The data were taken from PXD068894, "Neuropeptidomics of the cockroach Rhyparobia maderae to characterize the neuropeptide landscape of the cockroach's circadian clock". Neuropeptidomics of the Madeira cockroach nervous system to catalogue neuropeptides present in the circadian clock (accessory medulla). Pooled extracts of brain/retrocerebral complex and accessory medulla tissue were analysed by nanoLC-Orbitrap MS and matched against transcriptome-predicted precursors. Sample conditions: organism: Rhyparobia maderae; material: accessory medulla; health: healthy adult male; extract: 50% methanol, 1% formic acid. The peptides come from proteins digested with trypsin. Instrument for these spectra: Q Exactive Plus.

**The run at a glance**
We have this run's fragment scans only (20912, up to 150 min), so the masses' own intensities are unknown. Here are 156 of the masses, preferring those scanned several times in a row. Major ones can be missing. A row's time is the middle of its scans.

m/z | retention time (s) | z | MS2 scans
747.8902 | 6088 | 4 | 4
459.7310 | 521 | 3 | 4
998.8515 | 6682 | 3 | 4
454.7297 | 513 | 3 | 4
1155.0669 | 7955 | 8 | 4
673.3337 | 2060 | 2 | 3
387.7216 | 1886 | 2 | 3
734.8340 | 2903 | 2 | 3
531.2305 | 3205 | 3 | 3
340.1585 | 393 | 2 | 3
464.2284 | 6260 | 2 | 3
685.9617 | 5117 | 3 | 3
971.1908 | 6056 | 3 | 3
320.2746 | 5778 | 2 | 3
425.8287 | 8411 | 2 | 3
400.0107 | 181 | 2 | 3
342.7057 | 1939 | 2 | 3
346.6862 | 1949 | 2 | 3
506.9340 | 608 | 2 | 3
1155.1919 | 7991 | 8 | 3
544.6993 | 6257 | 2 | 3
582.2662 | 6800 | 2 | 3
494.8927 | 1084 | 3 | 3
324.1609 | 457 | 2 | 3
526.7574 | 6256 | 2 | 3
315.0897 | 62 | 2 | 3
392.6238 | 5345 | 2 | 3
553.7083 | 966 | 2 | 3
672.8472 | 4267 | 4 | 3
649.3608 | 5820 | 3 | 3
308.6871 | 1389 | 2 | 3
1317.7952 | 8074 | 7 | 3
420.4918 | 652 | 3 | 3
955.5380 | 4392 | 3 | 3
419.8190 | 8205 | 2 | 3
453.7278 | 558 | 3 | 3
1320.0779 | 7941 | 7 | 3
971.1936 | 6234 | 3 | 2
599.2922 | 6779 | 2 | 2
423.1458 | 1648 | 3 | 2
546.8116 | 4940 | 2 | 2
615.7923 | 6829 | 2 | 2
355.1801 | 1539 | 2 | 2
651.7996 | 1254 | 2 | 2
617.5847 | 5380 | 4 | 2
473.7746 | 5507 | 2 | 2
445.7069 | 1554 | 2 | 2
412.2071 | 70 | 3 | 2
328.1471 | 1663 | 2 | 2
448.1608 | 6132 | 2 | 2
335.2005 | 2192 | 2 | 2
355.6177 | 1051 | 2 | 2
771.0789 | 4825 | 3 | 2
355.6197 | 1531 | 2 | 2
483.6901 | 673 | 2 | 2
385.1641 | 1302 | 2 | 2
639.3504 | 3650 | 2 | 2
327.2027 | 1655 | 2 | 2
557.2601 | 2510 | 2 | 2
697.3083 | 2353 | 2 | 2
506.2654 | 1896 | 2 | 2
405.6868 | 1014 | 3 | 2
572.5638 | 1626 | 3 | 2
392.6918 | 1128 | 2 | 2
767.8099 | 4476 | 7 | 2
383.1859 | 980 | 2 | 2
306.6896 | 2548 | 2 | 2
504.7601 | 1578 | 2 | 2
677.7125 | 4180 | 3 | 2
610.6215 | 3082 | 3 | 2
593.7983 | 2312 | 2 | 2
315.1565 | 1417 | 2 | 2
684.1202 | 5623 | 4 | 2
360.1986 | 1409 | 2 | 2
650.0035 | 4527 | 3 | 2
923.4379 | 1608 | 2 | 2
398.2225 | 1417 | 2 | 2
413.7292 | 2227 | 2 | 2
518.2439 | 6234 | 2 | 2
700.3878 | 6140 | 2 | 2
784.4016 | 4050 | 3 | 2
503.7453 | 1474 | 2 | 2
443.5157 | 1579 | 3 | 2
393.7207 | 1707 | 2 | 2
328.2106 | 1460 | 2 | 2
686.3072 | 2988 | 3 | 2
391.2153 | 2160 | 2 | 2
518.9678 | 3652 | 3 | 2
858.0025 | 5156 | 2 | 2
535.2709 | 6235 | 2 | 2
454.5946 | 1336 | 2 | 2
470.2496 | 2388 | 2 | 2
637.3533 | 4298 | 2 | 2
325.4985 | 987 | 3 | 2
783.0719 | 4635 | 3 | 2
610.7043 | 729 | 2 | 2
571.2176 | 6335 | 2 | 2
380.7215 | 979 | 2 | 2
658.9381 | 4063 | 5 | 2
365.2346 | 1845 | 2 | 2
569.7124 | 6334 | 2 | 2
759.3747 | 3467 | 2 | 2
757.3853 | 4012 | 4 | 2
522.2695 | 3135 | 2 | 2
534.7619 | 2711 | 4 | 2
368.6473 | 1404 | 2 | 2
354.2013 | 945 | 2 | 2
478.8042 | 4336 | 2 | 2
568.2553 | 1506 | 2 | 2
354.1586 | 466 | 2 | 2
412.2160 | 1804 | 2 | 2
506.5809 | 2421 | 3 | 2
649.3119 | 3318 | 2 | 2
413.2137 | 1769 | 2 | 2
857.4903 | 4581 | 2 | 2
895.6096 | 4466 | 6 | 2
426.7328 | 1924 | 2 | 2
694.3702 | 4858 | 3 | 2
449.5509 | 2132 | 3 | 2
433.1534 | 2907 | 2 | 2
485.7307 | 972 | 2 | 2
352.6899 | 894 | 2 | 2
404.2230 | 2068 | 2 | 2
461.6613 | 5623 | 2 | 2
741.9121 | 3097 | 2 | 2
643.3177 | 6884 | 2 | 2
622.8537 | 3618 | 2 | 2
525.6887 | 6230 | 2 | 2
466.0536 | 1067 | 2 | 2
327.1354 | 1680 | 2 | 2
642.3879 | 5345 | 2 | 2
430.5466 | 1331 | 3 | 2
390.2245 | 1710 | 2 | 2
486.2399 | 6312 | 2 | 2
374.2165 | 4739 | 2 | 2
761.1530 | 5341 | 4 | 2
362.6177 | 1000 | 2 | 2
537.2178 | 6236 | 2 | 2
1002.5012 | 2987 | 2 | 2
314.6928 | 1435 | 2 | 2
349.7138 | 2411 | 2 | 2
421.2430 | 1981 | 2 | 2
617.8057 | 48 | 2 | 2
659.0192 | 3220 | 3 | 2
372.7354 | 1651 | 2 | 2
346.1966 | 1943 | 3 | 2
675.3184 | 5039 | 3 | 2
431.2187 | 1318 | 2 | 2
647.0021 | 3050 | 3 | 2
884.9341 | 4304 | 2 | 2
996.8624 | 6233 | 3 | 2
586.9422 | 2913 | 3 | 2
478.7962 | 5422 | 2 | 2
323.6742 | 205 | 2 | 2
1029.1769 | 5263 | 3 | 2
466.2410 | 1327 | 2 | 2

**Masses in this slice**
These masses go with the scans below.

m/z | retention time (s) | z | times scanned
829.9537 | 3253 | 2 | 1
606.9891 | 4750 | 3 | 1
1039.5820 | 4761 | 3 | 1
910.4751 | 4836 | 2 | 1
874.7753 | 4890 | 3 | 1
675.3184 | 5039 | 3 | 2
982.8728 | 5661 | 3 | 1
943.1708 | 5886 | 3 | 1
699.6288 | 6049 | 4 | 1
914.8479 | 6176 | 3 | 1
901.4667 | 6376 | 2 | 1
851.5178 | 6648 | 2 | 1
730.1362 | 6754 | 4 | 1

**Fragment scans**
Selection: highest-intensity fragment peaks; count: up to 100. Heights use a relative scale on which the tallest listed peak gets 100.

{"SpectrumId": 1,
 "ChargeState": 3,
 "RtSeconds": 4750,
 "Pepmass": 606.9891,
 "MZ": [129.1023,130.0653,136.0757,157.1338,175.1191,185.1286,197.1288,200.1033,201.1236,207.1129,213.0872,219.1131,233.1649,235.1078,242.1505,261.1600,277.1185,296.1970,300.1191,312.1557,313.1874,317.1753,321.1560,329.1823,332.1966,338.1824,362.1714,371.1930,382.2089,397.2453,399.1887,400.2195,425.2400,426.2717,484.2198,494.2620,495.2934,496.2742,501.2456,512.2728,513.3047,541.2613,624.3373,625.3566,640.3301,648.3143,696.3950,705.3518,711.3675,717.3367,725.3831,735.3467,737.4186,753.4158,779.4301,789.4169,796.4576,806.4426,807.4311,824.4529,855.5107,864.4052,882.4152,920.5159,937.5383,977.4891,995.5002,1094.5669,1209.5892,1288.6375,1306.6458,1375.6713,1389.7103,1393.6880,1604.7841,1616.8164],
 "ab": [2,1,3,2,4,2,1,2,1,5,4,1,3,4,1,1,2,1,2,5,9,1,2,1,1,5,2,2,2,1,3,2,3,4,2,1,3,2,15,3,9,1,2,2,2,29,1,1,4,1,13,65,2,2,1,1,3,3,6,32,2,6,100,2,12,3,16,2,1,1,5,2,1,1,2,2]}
Top hit: IAQLSPDVIFSFYYR
Reliability: 99%
Peaks accounted for:
m/z 136.08: Y immonium
m/z 157.13: a2
m/z 175.12: y1
m/z 185.13: b2
m/z 200.10: int AQ
m/z 201.12: int LS
m/z 207.11: int FS-CO
m/z 213.09: int PD
m/z 233.16: int IF-CO
m/z 235.11: int FS
m/z 242.15: int QL
m/z 261.16: int IF
m/z 300.12: int SPD
m/z 312.16: int PDV
m/z 313.19: b3
m/z 321.16: y2-NH3
m/z 329.18: int QLS
m/z 338.18: y2
m/z 399.19: int SPDV
m/z 400.22: int AQLS
m/z 425.24: int PDVI
m/z 426.27: b4
m/z 484.22: y3-NH3
m/z 495.29: b5-H2O
m/z 496.27: b5-NH3
m/z 501.25: y3
m/z 513.30: b5
m/z 648.31: y4
m/z 717.34: y5-H2O
m/z 725.38: b7
m/z 735.35: y5
m/z 796.46: a8
m/z 806.44: b8-H2O
m/z 807.43: b8-NH3
m/z 824.45: b8
m/z 864.41: y6-H2O
m/z 882.42: y6
m/z 920.52: b9-NH3
m/z 937.54: b9
m/z 977.49: y7-H2O
m/z 995.50: y7
m/z 1094.57: y8
m/z 1209.59: y9
m/z 1288.64: y10-H2O
m/z 1306.65: y10
m/z 1375.67: y11-H2O
m/z 1393.69: y11
m/z 1616.82: y13-H2O

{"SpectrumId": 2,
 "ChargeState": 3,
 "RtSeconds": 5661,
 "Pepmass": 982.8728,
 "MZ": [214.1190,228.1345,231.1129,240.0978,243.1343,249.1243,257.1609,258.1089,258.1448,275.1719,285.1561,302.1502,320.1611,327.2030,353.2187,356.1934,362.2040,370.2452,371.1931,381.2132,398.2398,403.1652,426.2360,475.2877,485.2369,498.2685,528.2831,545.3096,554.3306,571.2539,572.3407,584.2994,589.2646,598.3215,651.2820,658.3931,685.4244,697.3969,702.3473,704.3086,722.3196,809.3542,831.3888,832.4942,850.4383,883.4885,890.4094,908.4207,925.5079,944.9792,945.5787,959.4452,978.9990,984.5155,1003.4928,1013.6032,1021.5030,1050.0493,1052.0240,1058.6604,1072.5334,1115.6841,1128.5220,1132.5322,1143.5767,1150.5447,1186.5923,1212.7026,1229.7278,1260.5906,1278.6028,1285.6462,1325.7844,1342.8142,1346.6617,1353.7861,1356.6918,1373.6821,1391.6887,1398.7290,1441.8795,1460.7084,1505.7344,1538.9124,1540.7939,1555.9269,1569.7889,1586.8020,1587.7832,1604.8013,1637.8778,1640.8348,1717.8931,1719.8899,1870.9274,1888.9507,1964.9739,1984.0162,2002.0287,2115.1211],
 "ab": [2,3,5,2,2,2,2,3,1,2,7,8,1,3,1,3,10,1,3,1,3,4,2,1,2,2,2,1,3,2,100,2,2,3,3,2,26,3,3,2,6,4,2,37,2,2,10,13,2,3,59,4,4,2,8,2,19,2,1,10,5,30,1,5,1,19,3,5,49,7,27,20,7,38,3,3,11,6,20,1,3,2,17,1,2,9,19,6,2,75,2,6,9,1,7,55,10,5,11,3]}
Top hit: FTAPSM(+15.99)ASVLEQLNVINGILFIPLSQK
Reliability: 98%
Peaks accounted for:
m/z 214.12: int NV
m/z 228.13: int LN
m/z 231.11: b2-H2O
m/z 240.10: int EQ-H2O
m/z 243.13: int LE
m/z 249.12: b2
m/z 257.16: y2-H2O
m/z 258.11: int EQ
m/z 258.14: y2-NH3
m/z 275.17: y2
m/z 285.16: int ING
m/z 302.15: b3-H2O
m/z 320.16: b3
m/z 327.20: int LNV
m/z 356.19: int QLN
m/z 362.20: y3
m/z 371.19: int LEQ
m/z 398.24: int INGI
m/z 403.17: int APSM(+15.99)
m/z 426.24: int PLSQ
m/z 475.29: y4
m/z 485.24: int EQLN
m/z 554.33: y5-H2O
m/z 572.34: y5
m/z 589.26: int PSM(+15.99)ASV
m/z 651.28: b6
m/z 685.42: y6
m/z 704.31: b7-H2O
m/z 722.32: b7
m/z 809.35: b8
m/z 832.49: y7
m/z 890.41: b9-H2O
m/z 908.42: b9
m/z 945.58: y8
m/z 1003.49: b10-H2O
m/z 1021.50: b10
m/z 1058.66: y9
m/z 1115.68: y10
m/z 1132.53: b11-H2O
m/z 1150.54: b11
m/z 1212.70: y11-NH3
m/z 1229.73: y11
m/z 1260.59: b12-H2O
m/z 1278.60: b12
m/z 1325.78: y12-NH3
m/z 1342.81: y12
m/z 1373.68: b13-H2O
m/z 1391.69: b13
m/z 1441.88: y13
m/z 1505.73: b14
m/z 1540.79: b15-CH4SO
m/z 1555.93: y14
m/z 1586.80: b15-H2O
m/z 1587.78: b15-NH3
m/z 1604.80: b15
m/z 1717.89: b16
m/z 1870.93: b18-H2O
m/z 1888.95: b18
m/z 1984.02: b19-H2O
m/z 2002.03: b19
m/z 2115.12: b20

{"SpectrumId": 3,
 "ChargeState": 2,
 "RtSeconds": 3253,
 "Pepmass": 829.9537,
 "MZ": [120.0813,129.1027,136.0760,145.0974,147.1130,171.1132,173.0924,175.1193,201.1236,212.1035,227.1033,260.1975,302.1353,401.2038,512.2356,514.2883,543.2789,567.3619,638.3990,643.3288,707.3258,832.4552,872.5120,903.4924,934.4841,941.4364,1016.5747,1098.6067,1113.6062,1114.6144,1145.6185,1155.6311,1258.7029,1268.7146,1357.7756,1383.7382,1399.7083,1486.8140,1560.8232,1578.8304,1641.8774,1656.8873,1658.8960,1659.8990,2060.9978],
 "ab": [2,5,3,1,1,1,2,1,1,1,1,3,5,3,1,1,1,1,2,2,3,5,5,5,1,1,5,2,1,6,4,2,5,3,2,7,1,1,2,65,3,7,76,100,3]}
Top hit: TAEVLELAGNASKDLK
Reliability: 90%
Peaks accounted for:
m/z 129.10: y1-H2O
m/z 145.10: a2
m/z 147.11: y1
m/z 173.09: b2
m/z 260.20: y2
m/z 302.14: b3
m/z 401.20: b4
m/z 514.29: b5
m/z 643.33: b6
m/z 832.46: y8
m/z 903.49: y9
m/z 1016.57: y10
m/z 1145.62: y11
m/z 1258.70: y12
m/z 1357.78: y13
m/z 1399.71: b14
m/z 1486.81: y14
m/z 1658.90: precursor
m/z 1659.90: precursor 13C

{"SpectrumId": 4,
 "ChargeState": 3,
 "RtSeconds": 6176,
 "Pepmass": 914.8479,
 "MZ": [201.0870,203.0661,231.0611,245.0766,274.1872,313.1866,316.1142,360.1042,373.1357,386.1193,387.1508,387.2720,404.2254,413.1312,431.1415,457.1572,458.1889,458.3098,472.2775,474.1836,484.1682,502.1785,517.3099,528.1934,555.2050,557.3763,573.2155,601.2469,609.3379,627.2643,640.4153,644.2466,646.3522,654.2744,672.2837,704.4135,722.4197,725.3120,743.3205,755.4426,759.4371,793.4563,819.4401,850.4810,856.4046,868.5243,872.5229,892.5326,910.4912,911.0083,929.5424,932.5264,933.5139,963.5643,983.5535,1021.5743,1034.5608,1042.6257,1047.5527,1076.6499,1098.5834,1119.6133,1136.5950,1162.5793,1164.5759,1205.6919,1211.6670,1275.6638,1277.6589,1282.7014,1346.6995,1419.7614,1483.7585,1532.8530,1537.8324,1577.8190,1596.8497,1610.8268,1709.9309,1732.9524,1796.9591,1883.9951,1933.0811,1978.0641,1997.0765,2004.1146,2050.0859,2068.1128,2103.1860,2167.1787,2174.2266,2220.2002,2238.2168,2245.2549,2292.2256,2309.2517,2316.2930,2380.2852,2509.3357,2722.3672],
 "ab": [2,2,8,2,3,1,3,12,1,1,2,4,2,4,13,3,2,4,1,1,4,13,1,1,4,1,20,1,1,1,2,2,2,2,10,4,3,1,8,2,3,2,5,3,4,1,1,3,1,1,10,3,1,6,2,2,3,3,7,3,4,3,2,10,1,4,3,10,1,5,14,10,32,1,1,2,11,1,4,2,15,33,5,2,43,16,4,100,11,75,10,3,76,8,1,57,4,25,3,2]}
Top hit: THSINALLIIGGFEAYLGLLELSAAR
Reliability: 90%
Peaks accounted for:
m/z 404.23: y4
m/z 517.31: y5
m/z 646.35: y6
m/z 759.44: y7
m/z 850.48: b8
m/z 872.52: y8
m/z 929.54: y9
m/z 963.56: b9
m/z 983.55: b19-H2O(2+)
m/z 1042.63: y10
m/z 1076.65: b10
m/z 1205.69: y11
m/z 1537.83: b15
m/z 1796.96: b17-NH3

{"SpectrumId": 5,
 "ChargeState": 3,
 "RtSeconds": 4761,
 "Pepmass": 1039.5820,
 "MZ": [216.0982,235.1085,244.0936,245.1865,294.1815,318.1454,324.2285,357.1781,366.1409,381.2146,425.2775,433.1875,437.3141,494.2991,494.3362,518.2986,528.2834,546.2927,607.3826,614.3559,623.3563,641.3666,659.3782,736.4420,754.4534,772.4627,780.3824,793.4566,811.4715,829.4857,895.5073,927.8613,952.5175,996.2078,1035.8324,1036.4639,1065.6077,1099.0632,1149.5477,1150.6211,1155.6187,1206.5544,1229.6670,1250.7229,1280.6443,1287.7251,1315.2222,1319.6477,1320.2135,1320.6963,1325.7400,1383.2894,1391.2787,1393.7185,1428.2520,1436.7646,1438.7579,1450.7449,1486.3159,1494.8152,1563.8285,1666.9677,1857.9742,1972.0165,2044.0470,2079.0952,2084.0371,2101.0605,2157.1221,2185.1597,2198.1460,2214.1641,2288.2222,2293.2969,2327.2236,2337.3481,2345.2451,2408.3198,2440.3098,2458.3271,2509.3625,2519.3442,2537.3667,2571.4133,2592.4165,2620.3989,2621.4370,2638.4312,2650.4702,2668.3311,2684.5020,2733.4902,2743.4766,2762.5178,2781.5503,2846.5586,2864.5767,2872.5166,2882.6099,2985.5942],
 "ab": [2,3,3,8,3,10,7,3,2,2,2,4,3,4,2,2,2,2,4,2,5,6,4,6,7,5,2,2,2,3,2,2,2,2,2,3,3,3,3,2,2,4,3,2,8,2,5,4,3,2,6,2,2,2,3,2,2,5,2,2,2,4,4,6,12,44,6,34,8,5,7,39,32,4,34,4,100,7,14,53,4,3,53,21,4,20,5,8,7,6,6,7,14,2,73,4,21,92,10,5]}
Top hit: no confident match

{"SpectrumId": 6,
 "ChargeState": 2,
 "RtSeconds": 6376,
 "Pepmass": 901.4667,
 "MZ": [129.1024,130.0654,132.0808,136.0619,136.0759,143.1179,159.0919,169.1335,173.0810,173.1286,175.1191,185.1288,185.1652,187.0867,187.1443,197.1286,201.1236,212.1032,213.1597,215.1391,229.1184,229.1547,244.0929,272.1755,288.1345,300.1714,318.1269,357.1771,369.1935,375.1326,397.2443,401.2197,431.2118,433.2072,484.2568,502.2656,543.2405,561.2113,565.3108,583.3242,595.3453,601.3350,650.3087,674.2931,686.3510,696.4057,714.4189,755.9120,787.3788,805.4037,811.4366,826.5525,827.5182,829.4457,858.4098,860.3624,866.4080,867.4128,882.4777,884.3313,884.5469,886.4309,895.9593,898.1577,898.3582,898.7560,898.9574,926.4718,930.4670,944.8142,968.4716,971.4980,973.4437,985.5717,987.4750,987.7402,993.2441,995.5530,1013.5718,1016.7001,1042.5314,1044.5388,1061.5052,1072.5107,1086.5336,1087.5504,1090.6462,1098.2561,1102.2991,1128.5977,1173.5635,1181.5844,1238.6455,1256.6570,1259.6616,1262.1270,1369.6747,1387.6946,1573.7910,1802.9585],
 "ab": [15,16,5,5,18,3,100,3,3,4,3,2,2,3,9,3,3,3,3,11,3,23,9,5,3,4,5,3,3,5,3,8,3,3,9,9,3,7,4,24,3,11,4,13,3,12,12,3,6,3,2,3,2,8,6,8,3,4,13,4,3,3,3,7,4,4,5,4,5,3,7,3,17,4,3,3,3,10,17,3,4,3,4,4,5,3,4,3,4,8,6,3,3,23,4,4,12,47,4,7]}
Top hit: TLWTVLDAIDQMWLP
Reliability: 99%
Peaks accounted for:
m/z 159.09: W immonium
m/z 173.13: int TV-CO
m/z 185.13: int AI
m/z 185.17: int VL-CO
m/z 187.14: a2
m/z 197.13: b2-H2O
m/z 201.12: int TV
m/z 213.16: int VL
m/z 215.14: b2
m/z 229.12: int LD
m/z 229.15: y2
m/z 244.09: int DQ
m/z 272.18: int LW-CO
m/z 288.13: int WT
m/z 300.17: int LW
m/z 318.13: int MW
m/z 357.18: int IDQ
m/z 375.13: int DQM
m/z 401.22: b3
m/z 431.21: int MWL
m/z 484.26: b4-H2O
m/z 502.27: b4
m/z 561.21: int DQMW
m/z 583.32: b5-H2O
m/z 601.34: b5
m/z 696.41: b6-H2O
m/z 714.42: b6
m/z 811.44: b7-H2O
m/z 829.45: b7
m/z 882.48: b8-H2O
m/z 985.57: a9
m/z 995.55: b9-H2O
m/z 1013.57: b9
m/z 1128.60: b10
m/z 1238.65: b11-H2O
m/z 1256.66: b11
m/z 1369.67: b12-H2O
m/z 1387.69: b12

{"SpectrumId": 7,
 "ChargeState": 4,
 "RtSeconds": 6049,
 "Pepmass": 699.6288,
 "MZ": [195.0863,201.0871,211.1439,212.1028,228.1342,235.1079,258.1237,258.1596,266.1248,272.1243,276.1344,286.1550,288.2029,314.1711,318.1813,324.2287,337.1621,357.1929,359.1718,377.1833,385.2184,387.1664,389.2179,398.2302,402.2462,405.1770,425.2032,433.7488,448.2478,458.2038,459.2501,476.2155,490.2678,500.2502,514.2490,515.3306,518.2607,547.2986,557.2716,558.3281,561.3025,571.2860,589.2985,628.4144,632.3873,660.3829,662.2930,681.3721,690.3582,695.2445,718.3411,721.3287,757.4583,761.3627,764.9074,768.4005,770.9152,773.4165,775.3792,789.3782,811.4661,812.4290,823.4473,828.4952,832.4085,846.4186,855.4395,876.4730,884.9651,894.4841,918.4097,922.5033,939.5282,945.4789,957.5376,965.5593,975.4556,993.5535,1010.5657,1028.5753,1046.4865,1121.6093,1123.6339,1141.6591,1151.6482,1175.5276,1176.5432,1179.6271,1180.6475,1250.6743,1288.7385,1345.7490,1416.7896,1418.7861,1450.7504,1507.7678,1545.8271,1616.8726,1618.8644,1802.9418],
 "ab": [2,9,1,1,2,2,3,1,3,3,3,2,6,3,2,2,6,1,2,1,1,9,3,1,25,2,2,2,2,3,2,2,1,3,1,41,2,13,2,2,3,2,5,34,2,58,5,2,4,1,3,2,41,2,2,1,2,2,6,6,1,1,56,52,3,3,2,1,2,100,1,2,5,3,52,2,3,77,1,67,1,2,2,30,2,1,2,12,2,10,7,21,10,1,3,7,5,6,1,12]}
Top hit: GHAAPILYAVWAEAGFLAEAELLNLR
Reliability: 99%
Peaks accounted for:
m/z 195.09: b2
m/z 201.09: int AE
m/z 211.14: int PI
m/z 228.13: int LN
m/z 235.11: int YA
m/z 258.12: int WA
m/z 258.16: int VW-CO
m/z 266.12: b3
m/z 272.12: int AEA
m/z 276.13: int AGF
m/z 286.16: int VW
m/z 288.20: y2
m/z 314.17: int LAE
m/z 318.18: int GFL
m/z 324.23: int PIL
m/z 337.16: b4
m/z 357.19: int AVW
m/z 385.22: y3-NH3
m/z 387.17: int WAE
m/z 389.22: int AGFL
m/z 402.25: y3
m/z 405.18: int EAGF
m/z 458.20: int WAEA
m/z 515.33: y4
m/z 547.30: b6
m/z 558.33: int PILYA
m/z 628.41: y5
m/z 632.39: a7
m/z 660.38: b7
m/z 690.36: b13(2+)
m/z 757.46: y6
m/z 764.91: y14-NH3(2+)
m/z 773.42: y14(2+)
m/z 811.47: y7-NH3
m/z 823.45: b8
m/z 828.50: y7
m/z 876.47: b9-H2O
m/z 894.48: b9
m/z 939.53: y8-H2O
m/z 957.54: y8
m/z 965.56: a10
m/z 993.55: b10
m/z 1010.57: y9-H2O
m/z 1028.58: y9
m/z 1141.66: y10
m/z 1179.63: b11
m/z 1250.67: b12
m/z 1288.74: y11
m/z 1345.75: y12
m/z 1416.79: y13
m/z 1450.75: b14
m/z 1507.77: b15
m/z 1545.83: y14
m/z 1616.87: y15
m/z 1802.94: y16

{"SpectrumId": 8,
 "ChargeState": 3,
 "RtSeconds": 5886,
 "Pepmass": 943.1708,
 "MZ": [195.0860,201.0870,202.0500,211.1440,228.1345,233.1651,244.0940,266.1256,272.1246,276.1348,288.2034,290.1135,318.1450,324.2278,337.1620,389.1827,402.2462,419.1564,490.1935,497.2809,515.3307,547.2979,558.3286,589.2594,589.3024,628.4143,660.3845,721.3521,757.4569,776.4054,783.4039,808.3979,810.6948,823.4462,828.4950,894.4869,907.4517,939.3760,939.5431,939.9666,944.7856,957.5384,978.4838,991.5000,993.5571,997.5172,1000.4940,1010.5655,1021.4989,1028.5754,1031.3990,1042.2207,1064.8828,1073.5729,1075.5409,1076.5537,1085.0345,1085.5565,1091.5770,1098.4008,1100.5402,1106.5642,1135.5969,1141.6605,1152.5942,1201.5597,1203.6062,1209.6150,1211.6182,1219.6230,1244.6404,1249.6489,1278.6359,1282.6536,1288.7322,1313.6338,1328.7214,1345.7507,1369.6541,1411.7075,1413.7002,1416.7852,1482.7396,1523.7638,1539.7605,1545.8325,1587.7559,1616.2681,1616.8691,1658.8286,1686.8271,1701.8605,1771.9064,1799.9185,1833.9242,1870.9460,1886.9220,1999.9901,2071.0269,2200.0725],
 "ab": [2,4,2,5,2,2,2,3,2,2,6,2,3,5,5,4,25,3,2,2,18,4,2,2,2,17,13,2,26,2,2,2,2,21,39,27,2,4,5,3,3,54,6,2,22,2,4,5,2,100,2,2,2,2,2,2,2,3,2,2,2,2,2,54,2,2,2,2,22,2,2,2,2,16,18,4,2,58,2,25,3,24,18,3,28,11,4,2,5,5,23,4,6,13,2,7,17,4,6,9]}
Compared with scan 7, the neutral mass is about 32.00 Da heavier. The peaks in common include scan 7's y8, y9, y10, y11, y12, y13, y14 and y15. Shifted by that mass: that scan's b11 to 1211.62, b12 to 1282.65, b14 to 1482.74, b15 to 1539.76.
Top hit: GHAAPILYAVW(+31.99)AEAGFLAEAELLNLR
Reliability: 90%
Peaks accounted for:
m/z 195.09: b2
m/z 201.09: int AE
m/z 211.14: int PI
m/z 228.13: int LN
m/z 266.13: b3
m/z 272.12: int AEA
m/z 276.13: int AGF
m/z 288.20: y2
m/z 290.11: int W(+31.99)A
m/z 318.15: int VW(+31.99)
m/z 324.23: int PIL
m/z 337.16: b4
m/z 389.18: int AVW(+31.99)
m/z 402.25: y3
m/z 419.16: int W(+31.99)AE
m/z 490.19: int W(+31.99)AEA
m/z 497.28: b10(2+)
m/z 515.33: y4
m/z 547.30: b6
m/z 558.33: int PILYA
m/z 628.41: y5
m/z 660.38: b7
m/z 757.46: y6
m/z 823.45: b8
m/z 828.50: y7
m/z 894.49: b9
m/z 957.54: y8
m/z 991.50: b19-H2O(2+)
m/z 993.56: b10
m/z 1000.49: b19(2+)
m/z 1010.57: y9-H2O
m/z 1028.58: y9
m/z 1075.54: y19-H2O(2+)
m/z 1100.54: b21(2+)
m/z 1141.66: y10
m/z 1211.62: b11
m/z 1282.65: b12
m/z 1288.73: y11
m/z 1328.72: y12-NH3
m/z 1345.75: y12
m/z 1411.71: b13
m/z 1416.79: y13
m/z 1482.74: b14
m/z 1539.76: b15
m/z 1545.83: y14
m/z 1616.87: y15
m/z 1658.83: a16
m/z 1686.83: b16
m/z 1799.92: b17
m/z 1870.95: b18
m/z 1999.99: b19
m/z 2071.03: b20
m/z 2200.07: b21

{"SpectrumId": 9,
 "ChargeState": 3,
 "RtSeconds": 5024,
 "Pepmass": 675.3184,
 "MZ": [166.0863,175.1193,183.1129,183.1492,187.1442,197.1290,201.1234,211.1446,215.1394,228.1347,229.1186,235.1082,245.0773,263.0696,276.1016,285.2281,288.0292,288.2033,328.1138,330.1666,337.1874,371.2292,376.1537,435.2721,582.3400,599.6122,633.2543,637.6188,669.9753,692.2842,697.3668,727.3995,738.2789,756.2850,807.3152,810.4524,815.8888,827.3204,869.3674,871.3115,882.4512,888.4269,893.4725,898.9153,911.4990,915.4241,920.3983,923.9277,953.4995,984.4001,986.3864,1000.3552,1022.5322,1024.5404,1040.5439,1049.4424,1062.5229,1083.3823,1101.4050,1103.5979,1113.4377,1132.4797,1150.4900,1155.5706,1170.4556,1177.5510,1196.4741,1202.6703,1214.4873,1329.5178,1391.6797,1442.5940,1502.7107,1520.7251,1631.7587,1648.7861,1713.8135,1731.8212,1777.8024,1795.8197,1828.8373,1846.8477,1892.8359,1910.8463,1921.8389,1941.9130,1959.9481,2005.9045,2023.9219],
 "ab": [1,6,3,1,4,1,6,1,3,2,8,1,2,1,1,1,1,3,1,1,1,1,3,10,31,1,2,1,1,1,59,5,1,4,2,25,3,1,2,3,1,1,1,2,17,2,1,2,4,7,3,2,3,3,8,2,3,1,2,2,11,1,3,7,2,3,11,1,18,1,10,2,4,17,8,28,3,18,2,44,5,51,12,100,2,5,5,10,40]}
Top hit: no confident match

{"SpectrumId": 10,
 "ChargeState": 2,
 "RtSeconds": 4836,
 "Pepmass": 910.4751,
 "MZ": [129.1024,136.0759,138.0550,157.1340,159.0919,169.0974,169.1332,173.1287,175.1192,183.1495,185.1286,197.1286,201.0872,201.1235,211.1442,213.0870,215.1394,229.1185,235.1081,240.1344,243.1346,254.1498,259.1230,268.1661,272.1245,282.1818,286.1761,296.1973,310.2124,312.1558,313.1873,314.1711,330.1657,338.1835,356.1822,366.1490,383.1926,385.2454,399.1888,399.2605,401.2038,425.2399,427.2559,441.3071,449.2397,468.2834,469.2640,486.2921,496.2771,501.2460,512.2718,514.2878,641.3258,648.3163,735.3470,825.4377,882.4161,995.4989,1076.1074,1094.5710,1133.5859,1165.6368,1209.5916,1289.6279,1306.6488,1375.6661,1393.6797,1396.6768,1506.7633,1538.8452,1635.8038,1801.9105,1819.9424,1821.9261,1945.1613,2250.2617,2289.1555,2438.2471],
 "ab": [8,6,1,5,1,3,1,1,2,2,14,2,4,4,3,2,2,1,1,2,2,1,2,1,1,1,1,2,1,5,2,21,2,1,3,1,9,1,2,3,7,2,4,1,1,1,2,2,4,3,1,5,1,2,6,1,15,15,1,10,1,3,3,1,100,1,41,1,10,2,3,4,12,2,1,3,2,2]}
Relative to scan 1, this peptide measures about 0.99 Da heavier. Shared peaks include scan 1's y4, y5, y6, y7, y8, y9, y10 and y11. Shifted by that mass: that scan's b3 to 314.17, b4 to 427.26, b5 to 514.29, b8 to 825.44.
Top hit: IAQ(+0.98)LSPDVIFSFYYR
Reliability: 99%
Peaks accounted for:
m/z 136.08: Y immonium
m/z 157.13: a2
m/z 173.13: int LS-CO
m/z 175.12: y1
m/z 185.13: b2
m/z 201.09: int AQ(+0.98)
m/z 201.12: int LS
m/z 213.09: int PD
m/z 215.14: int Q(+0.98)L-CO
m/z 235.11: int FS
m/z 243.13: int Q(+0.98)L
m/z 286.18: a3
m/z 312.16: int PDV
m/z 314.17: b3
m/z 330.17: int Q(+0.98)LS
m/z 338.18: y2
m/z 399.19: int SPDV
m/z 399.26: a4
m/z 401.20: int AQ(+0.98)LS
m/z 425.24: int PDVI
m/z 427.26: b4
m/z 486.29: a5
m/z 496.28: b5-H2O
m/z 501.25: y3
m/z 514.29: b5
m/z 648.32: y4
m/z 735.35: y5
m/z 825.44: b8
m/z 882.42: y6
m/z 995.50: y7
m/z 1094.57: y8
m/z 1209.59: y9
m/z 1289.63: y10-NH3
m/z 1306.65: y10
m/z 1375.67: y11-H2O
m/z 1393.68: y11
m/z 1506.76: y12
m/z 1635.80: y13

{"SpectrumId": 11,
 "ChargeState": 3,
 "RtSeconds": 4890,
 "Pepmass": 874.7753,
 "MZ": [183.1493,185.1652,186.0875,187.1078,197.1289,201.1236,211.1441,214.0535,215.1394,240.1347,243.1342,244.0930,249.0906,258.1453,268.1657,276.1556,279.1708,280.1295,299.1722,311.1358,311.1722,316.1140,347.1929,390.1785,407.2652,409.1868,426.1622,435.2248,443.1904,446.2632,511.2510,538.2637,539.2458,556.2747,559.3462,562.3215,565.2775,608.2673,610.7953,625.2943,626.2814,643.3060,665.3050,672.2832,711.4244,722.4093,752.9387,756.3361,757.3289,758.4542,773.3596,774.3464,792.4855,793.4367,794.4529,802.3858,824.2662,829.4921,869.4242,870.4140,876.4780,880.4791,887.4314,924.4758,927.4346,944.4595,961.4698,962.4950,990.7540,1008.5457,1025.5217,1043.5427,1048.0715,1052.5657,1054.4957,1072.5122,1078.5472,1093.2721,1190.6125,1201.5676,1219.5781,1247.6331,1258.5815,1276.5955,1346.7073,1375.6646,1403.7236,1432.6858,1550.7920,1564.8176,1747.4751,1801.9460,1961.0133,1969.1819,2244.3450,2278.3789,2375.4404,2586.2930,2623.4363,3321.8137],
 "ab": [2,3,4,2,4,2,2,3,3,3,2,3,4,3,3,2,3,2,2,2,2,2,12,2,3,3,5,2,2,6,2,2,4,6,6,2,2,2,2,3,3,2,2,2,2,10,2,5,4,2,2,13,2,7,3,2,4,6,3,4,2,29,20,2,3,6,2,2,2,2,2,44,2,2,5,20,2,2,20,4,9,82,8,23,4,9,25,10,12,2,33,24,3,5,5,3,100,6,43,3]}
Top hit: QAGADISMIGQFGVGFYSAYLVAEK
Reliability: 99%
Peaks accounted for:
m/z 186.09: int GQ
m/z 201.12: int IS
m/z 244.09: int GAD
m/z 258.15: y2-H2O
m/z 276.16: y2
m/z 299.17: int IGQ
m/z 311.14: b4-NH3
m/z 347.19: y3
m/z 390.18: int GQFG
m/z 426.16: b5-NH3
m/z 435.22: int SAYL
m/z 443.19: b5
m/z 446.26: y4
m/z 538.26: b6-H2O
m/z 539.25: b6-NH3
m/z 556.27: b6
m/z 559.35: y5
m/z 625.29: b7-H2O
m/z 626.28: b7-NH3
m/z 643.31: b7
m/z 722.41: y6
m/z 756.34: b8-H2O
m/z 774.35: b8
m/z 869.42: b9-H2O
m/z 880.48: y8
m/z 887.43: b9
m/z 927.43: b10-NH3
m/z 944.46: b10
m/z 1043.54: y9
m/z 1054.50: b11-H2O
m/z 1072.51: b11
m/z 1190.61: y10
m/z 1201.57: b12-H2O
m/z 1219.58: b12
m/z 1247.63: y11
m/z 1258.58: b13-H2O
m/z 1276.60: b13
m/z 1346.71: y12
m/z 1375.66: b14
m/z 1403.72: y13
m/z 1432.69: b15
m/z 1550.79: y14

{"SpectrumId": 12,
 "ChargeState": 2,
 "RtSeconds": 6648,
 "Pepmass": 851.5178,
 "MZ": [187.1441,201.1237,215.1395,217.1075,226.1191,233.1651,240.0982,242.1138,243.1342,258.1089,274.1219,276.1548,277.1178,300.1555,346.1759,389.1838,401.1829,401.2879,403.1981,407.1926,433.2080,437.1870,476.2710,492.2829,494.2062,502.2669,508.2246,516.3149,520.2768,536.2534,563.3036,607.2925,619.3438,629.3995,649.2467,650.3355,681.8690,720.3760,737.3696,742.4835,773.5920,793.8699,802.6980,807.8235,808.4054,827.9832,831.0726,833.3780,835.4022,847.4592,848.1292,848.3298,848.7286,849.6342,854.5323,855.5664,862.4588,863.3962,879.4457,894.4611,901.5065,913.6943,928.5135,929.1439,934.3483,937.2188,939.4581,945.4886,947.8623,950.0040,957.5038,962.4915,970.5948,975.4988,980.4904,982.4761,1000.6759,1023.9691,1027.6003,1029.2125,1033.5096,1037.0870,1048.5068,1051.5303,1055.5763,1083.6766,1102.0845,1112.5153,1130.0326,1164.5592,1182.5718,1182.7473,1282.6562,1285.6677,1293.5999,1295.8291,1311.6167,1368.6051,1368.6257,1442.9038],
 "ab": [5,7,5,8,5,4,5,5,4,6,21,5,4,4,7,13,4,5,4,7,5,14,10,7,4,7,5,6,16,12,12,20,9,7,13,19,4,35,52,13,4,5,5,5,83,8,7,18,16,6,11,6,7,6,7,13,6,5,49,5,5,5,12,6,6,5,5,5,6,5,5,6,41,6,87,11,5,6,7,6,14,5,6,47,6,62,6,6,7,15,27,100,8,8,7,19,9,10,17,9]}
Top hit: TGTFIVIDILIDIIR
Reliability: 99%
Peaks accounted for:
m/z 242.11: b3-H2O
m/z 389.18: b4-H2O
m/z 401.29: y3
m/z 407.19: b4
m/z 492.28: a5
m/z 502.27: b5-H2O
m/z 516.31: y4
m/z 520.28: b5
m/z 619.34: b6
m/z 629.40: y5
m/z 742.48: y6
m/z 847.46: b8
m/z 855.57: y7
m/z 970.59: y8
m/z 1083.68: y9
m/z 1182.75: y10
m/z 1295.83: y11
m/z 1442.90: y12

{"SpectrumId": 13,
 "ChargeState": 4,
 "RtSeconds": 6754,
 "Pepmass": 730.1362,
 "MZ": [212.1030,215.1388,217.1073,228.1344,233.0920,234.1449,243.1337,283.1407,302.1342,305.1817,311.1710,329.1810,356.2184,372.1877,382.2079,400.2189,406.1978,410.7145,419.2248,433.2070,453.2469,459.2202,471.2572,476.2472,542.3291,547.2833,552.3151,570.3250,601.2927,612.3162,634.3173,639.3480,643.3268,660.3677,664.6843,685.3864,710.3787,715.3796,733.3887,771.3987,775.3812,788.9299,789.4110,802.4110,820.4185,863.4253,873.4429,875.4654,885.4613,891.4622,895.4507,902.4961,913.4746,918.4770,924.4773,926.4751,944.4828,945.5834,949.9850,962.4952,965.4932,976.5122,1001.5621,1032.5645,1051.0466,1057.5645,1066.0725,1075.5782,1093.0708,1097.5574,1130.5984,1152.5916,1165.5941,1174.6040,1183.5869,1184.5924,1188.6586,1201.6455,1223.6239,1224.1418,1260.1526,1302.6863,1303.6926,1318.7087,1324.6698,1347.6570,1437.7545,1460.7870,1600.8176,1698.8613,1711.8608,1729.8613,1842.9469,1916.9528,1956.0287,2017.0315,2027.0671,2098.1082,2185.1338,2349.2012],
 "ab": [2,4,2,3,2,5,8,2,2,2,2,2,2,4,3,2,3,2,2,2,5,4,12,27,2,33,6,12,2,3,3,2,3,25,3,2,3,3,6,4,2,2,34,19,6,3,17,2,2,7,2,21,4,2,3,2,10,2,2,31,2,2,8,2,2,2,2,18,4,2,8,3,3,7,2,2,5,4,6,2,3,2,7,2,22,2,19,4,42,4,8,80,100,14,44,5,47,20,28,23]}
Top hit: VGATAAVYSAAILEYLTAEVLELAGNASK plus a sodium ion in place of a proton (+21.982 Da), site not determined
Reliability: 90%
Peaks accounted for:
m/z 215.14: int LT
m/z 228.13: b3
m/z 234.14: y2
m/z 243.13: int LE
m/z 305.18: y3
m/z 311.17: b4-H2O
m/z 329.18: b4
m/z 356.22: int ILE
m/z 382.21: b5-H2O
m/z 400.22: b5
m/z 406.20: int LEY
m/z 419.22: y4
m/z 453.25: b6-H2O
m/z 459.22: y5-NH3
m/z 471.26: b6
m/z 476.25: y5
m/z 542.33: a7
m/z 547.28: y6
m/z 552.32: b7-H2O
m/z 570.33: b7
m/z 612.32: y12(2+)
m/z 660.37: y7
m/z 710.38: y14-H2O(2+)
m/z 715.38: b8-H2O
m/z 733.39: b8
m/z 771.40: y8-H2O
m/z 789.41: y8
m/z 802.41: b9-H2O
m/z 820.42: b9
m/z 873.44: b10-H2O
m/z 885.46: y9-NH3
m/z 891.46: b10
m/z 902.50: y9
m/z 944.48: b11-H2O
m/z 962.50: b11
m/z 1001.56: y10
m/z 1057.56: b12-H2O
m/z 1075.58: b12
m/z 1093.07: y21(2+)
m/z 1152.59: y11
m/z 1165.59: y22-H2O(2+)
m/z 1174.60: y22(2+)
m/z 1188.66: b13
m/z 1223.62: y12
m/z 1224.14: y23(2+)
m/z 1324.67: y13
m/z 1437.75: y14
m/z 1600.82: y15
m/z 1711.86: y16-H2O
m/z 1729.86: y16
m/z 1842.95: y17
m/z 1916.95: b19
m/z 1956.03: y18
m/z 2027.07: y19
m/z 2098.11: y20
m/z 2185.13: y21

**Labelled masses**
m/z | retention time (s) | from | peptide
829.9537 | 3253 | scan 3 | TAEVLELAGNASKDLK
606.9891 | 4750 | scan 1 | IAQLSPDVIFSFYYR
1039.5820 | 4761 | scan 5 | unknown
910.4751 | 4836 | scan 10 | IAQ(+0.98)LSPDVIFSFYYR
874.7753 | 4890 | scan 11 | QAGADISMIGQFGVGFYSAYLVAEK
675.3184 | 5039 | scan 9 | unknown
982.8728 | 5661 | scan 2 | FTAPSM(+15.99)ASVLEQLNVINGILFIPLSQK
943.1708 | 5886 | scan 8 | GHAAPILYAVW(+31.99)AEAGFLAEAELLNLR
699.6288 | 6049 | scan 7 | GHAAPILYAVWAEAGFLAEAELLNLR
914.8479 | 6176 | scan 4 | THSINALLIIGGFEAYLGLLELSAAR
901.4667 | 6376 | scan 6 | TLWTVLDAIDQMWLP
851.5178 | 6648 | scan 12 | TGTFIVIDILIDIIR
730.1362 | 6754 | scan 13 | VGATAAVYSAAILEYLTAEVLELAGNASK, carrying a sodium ion in place of a proton (+21.982 Da) at an undetermined site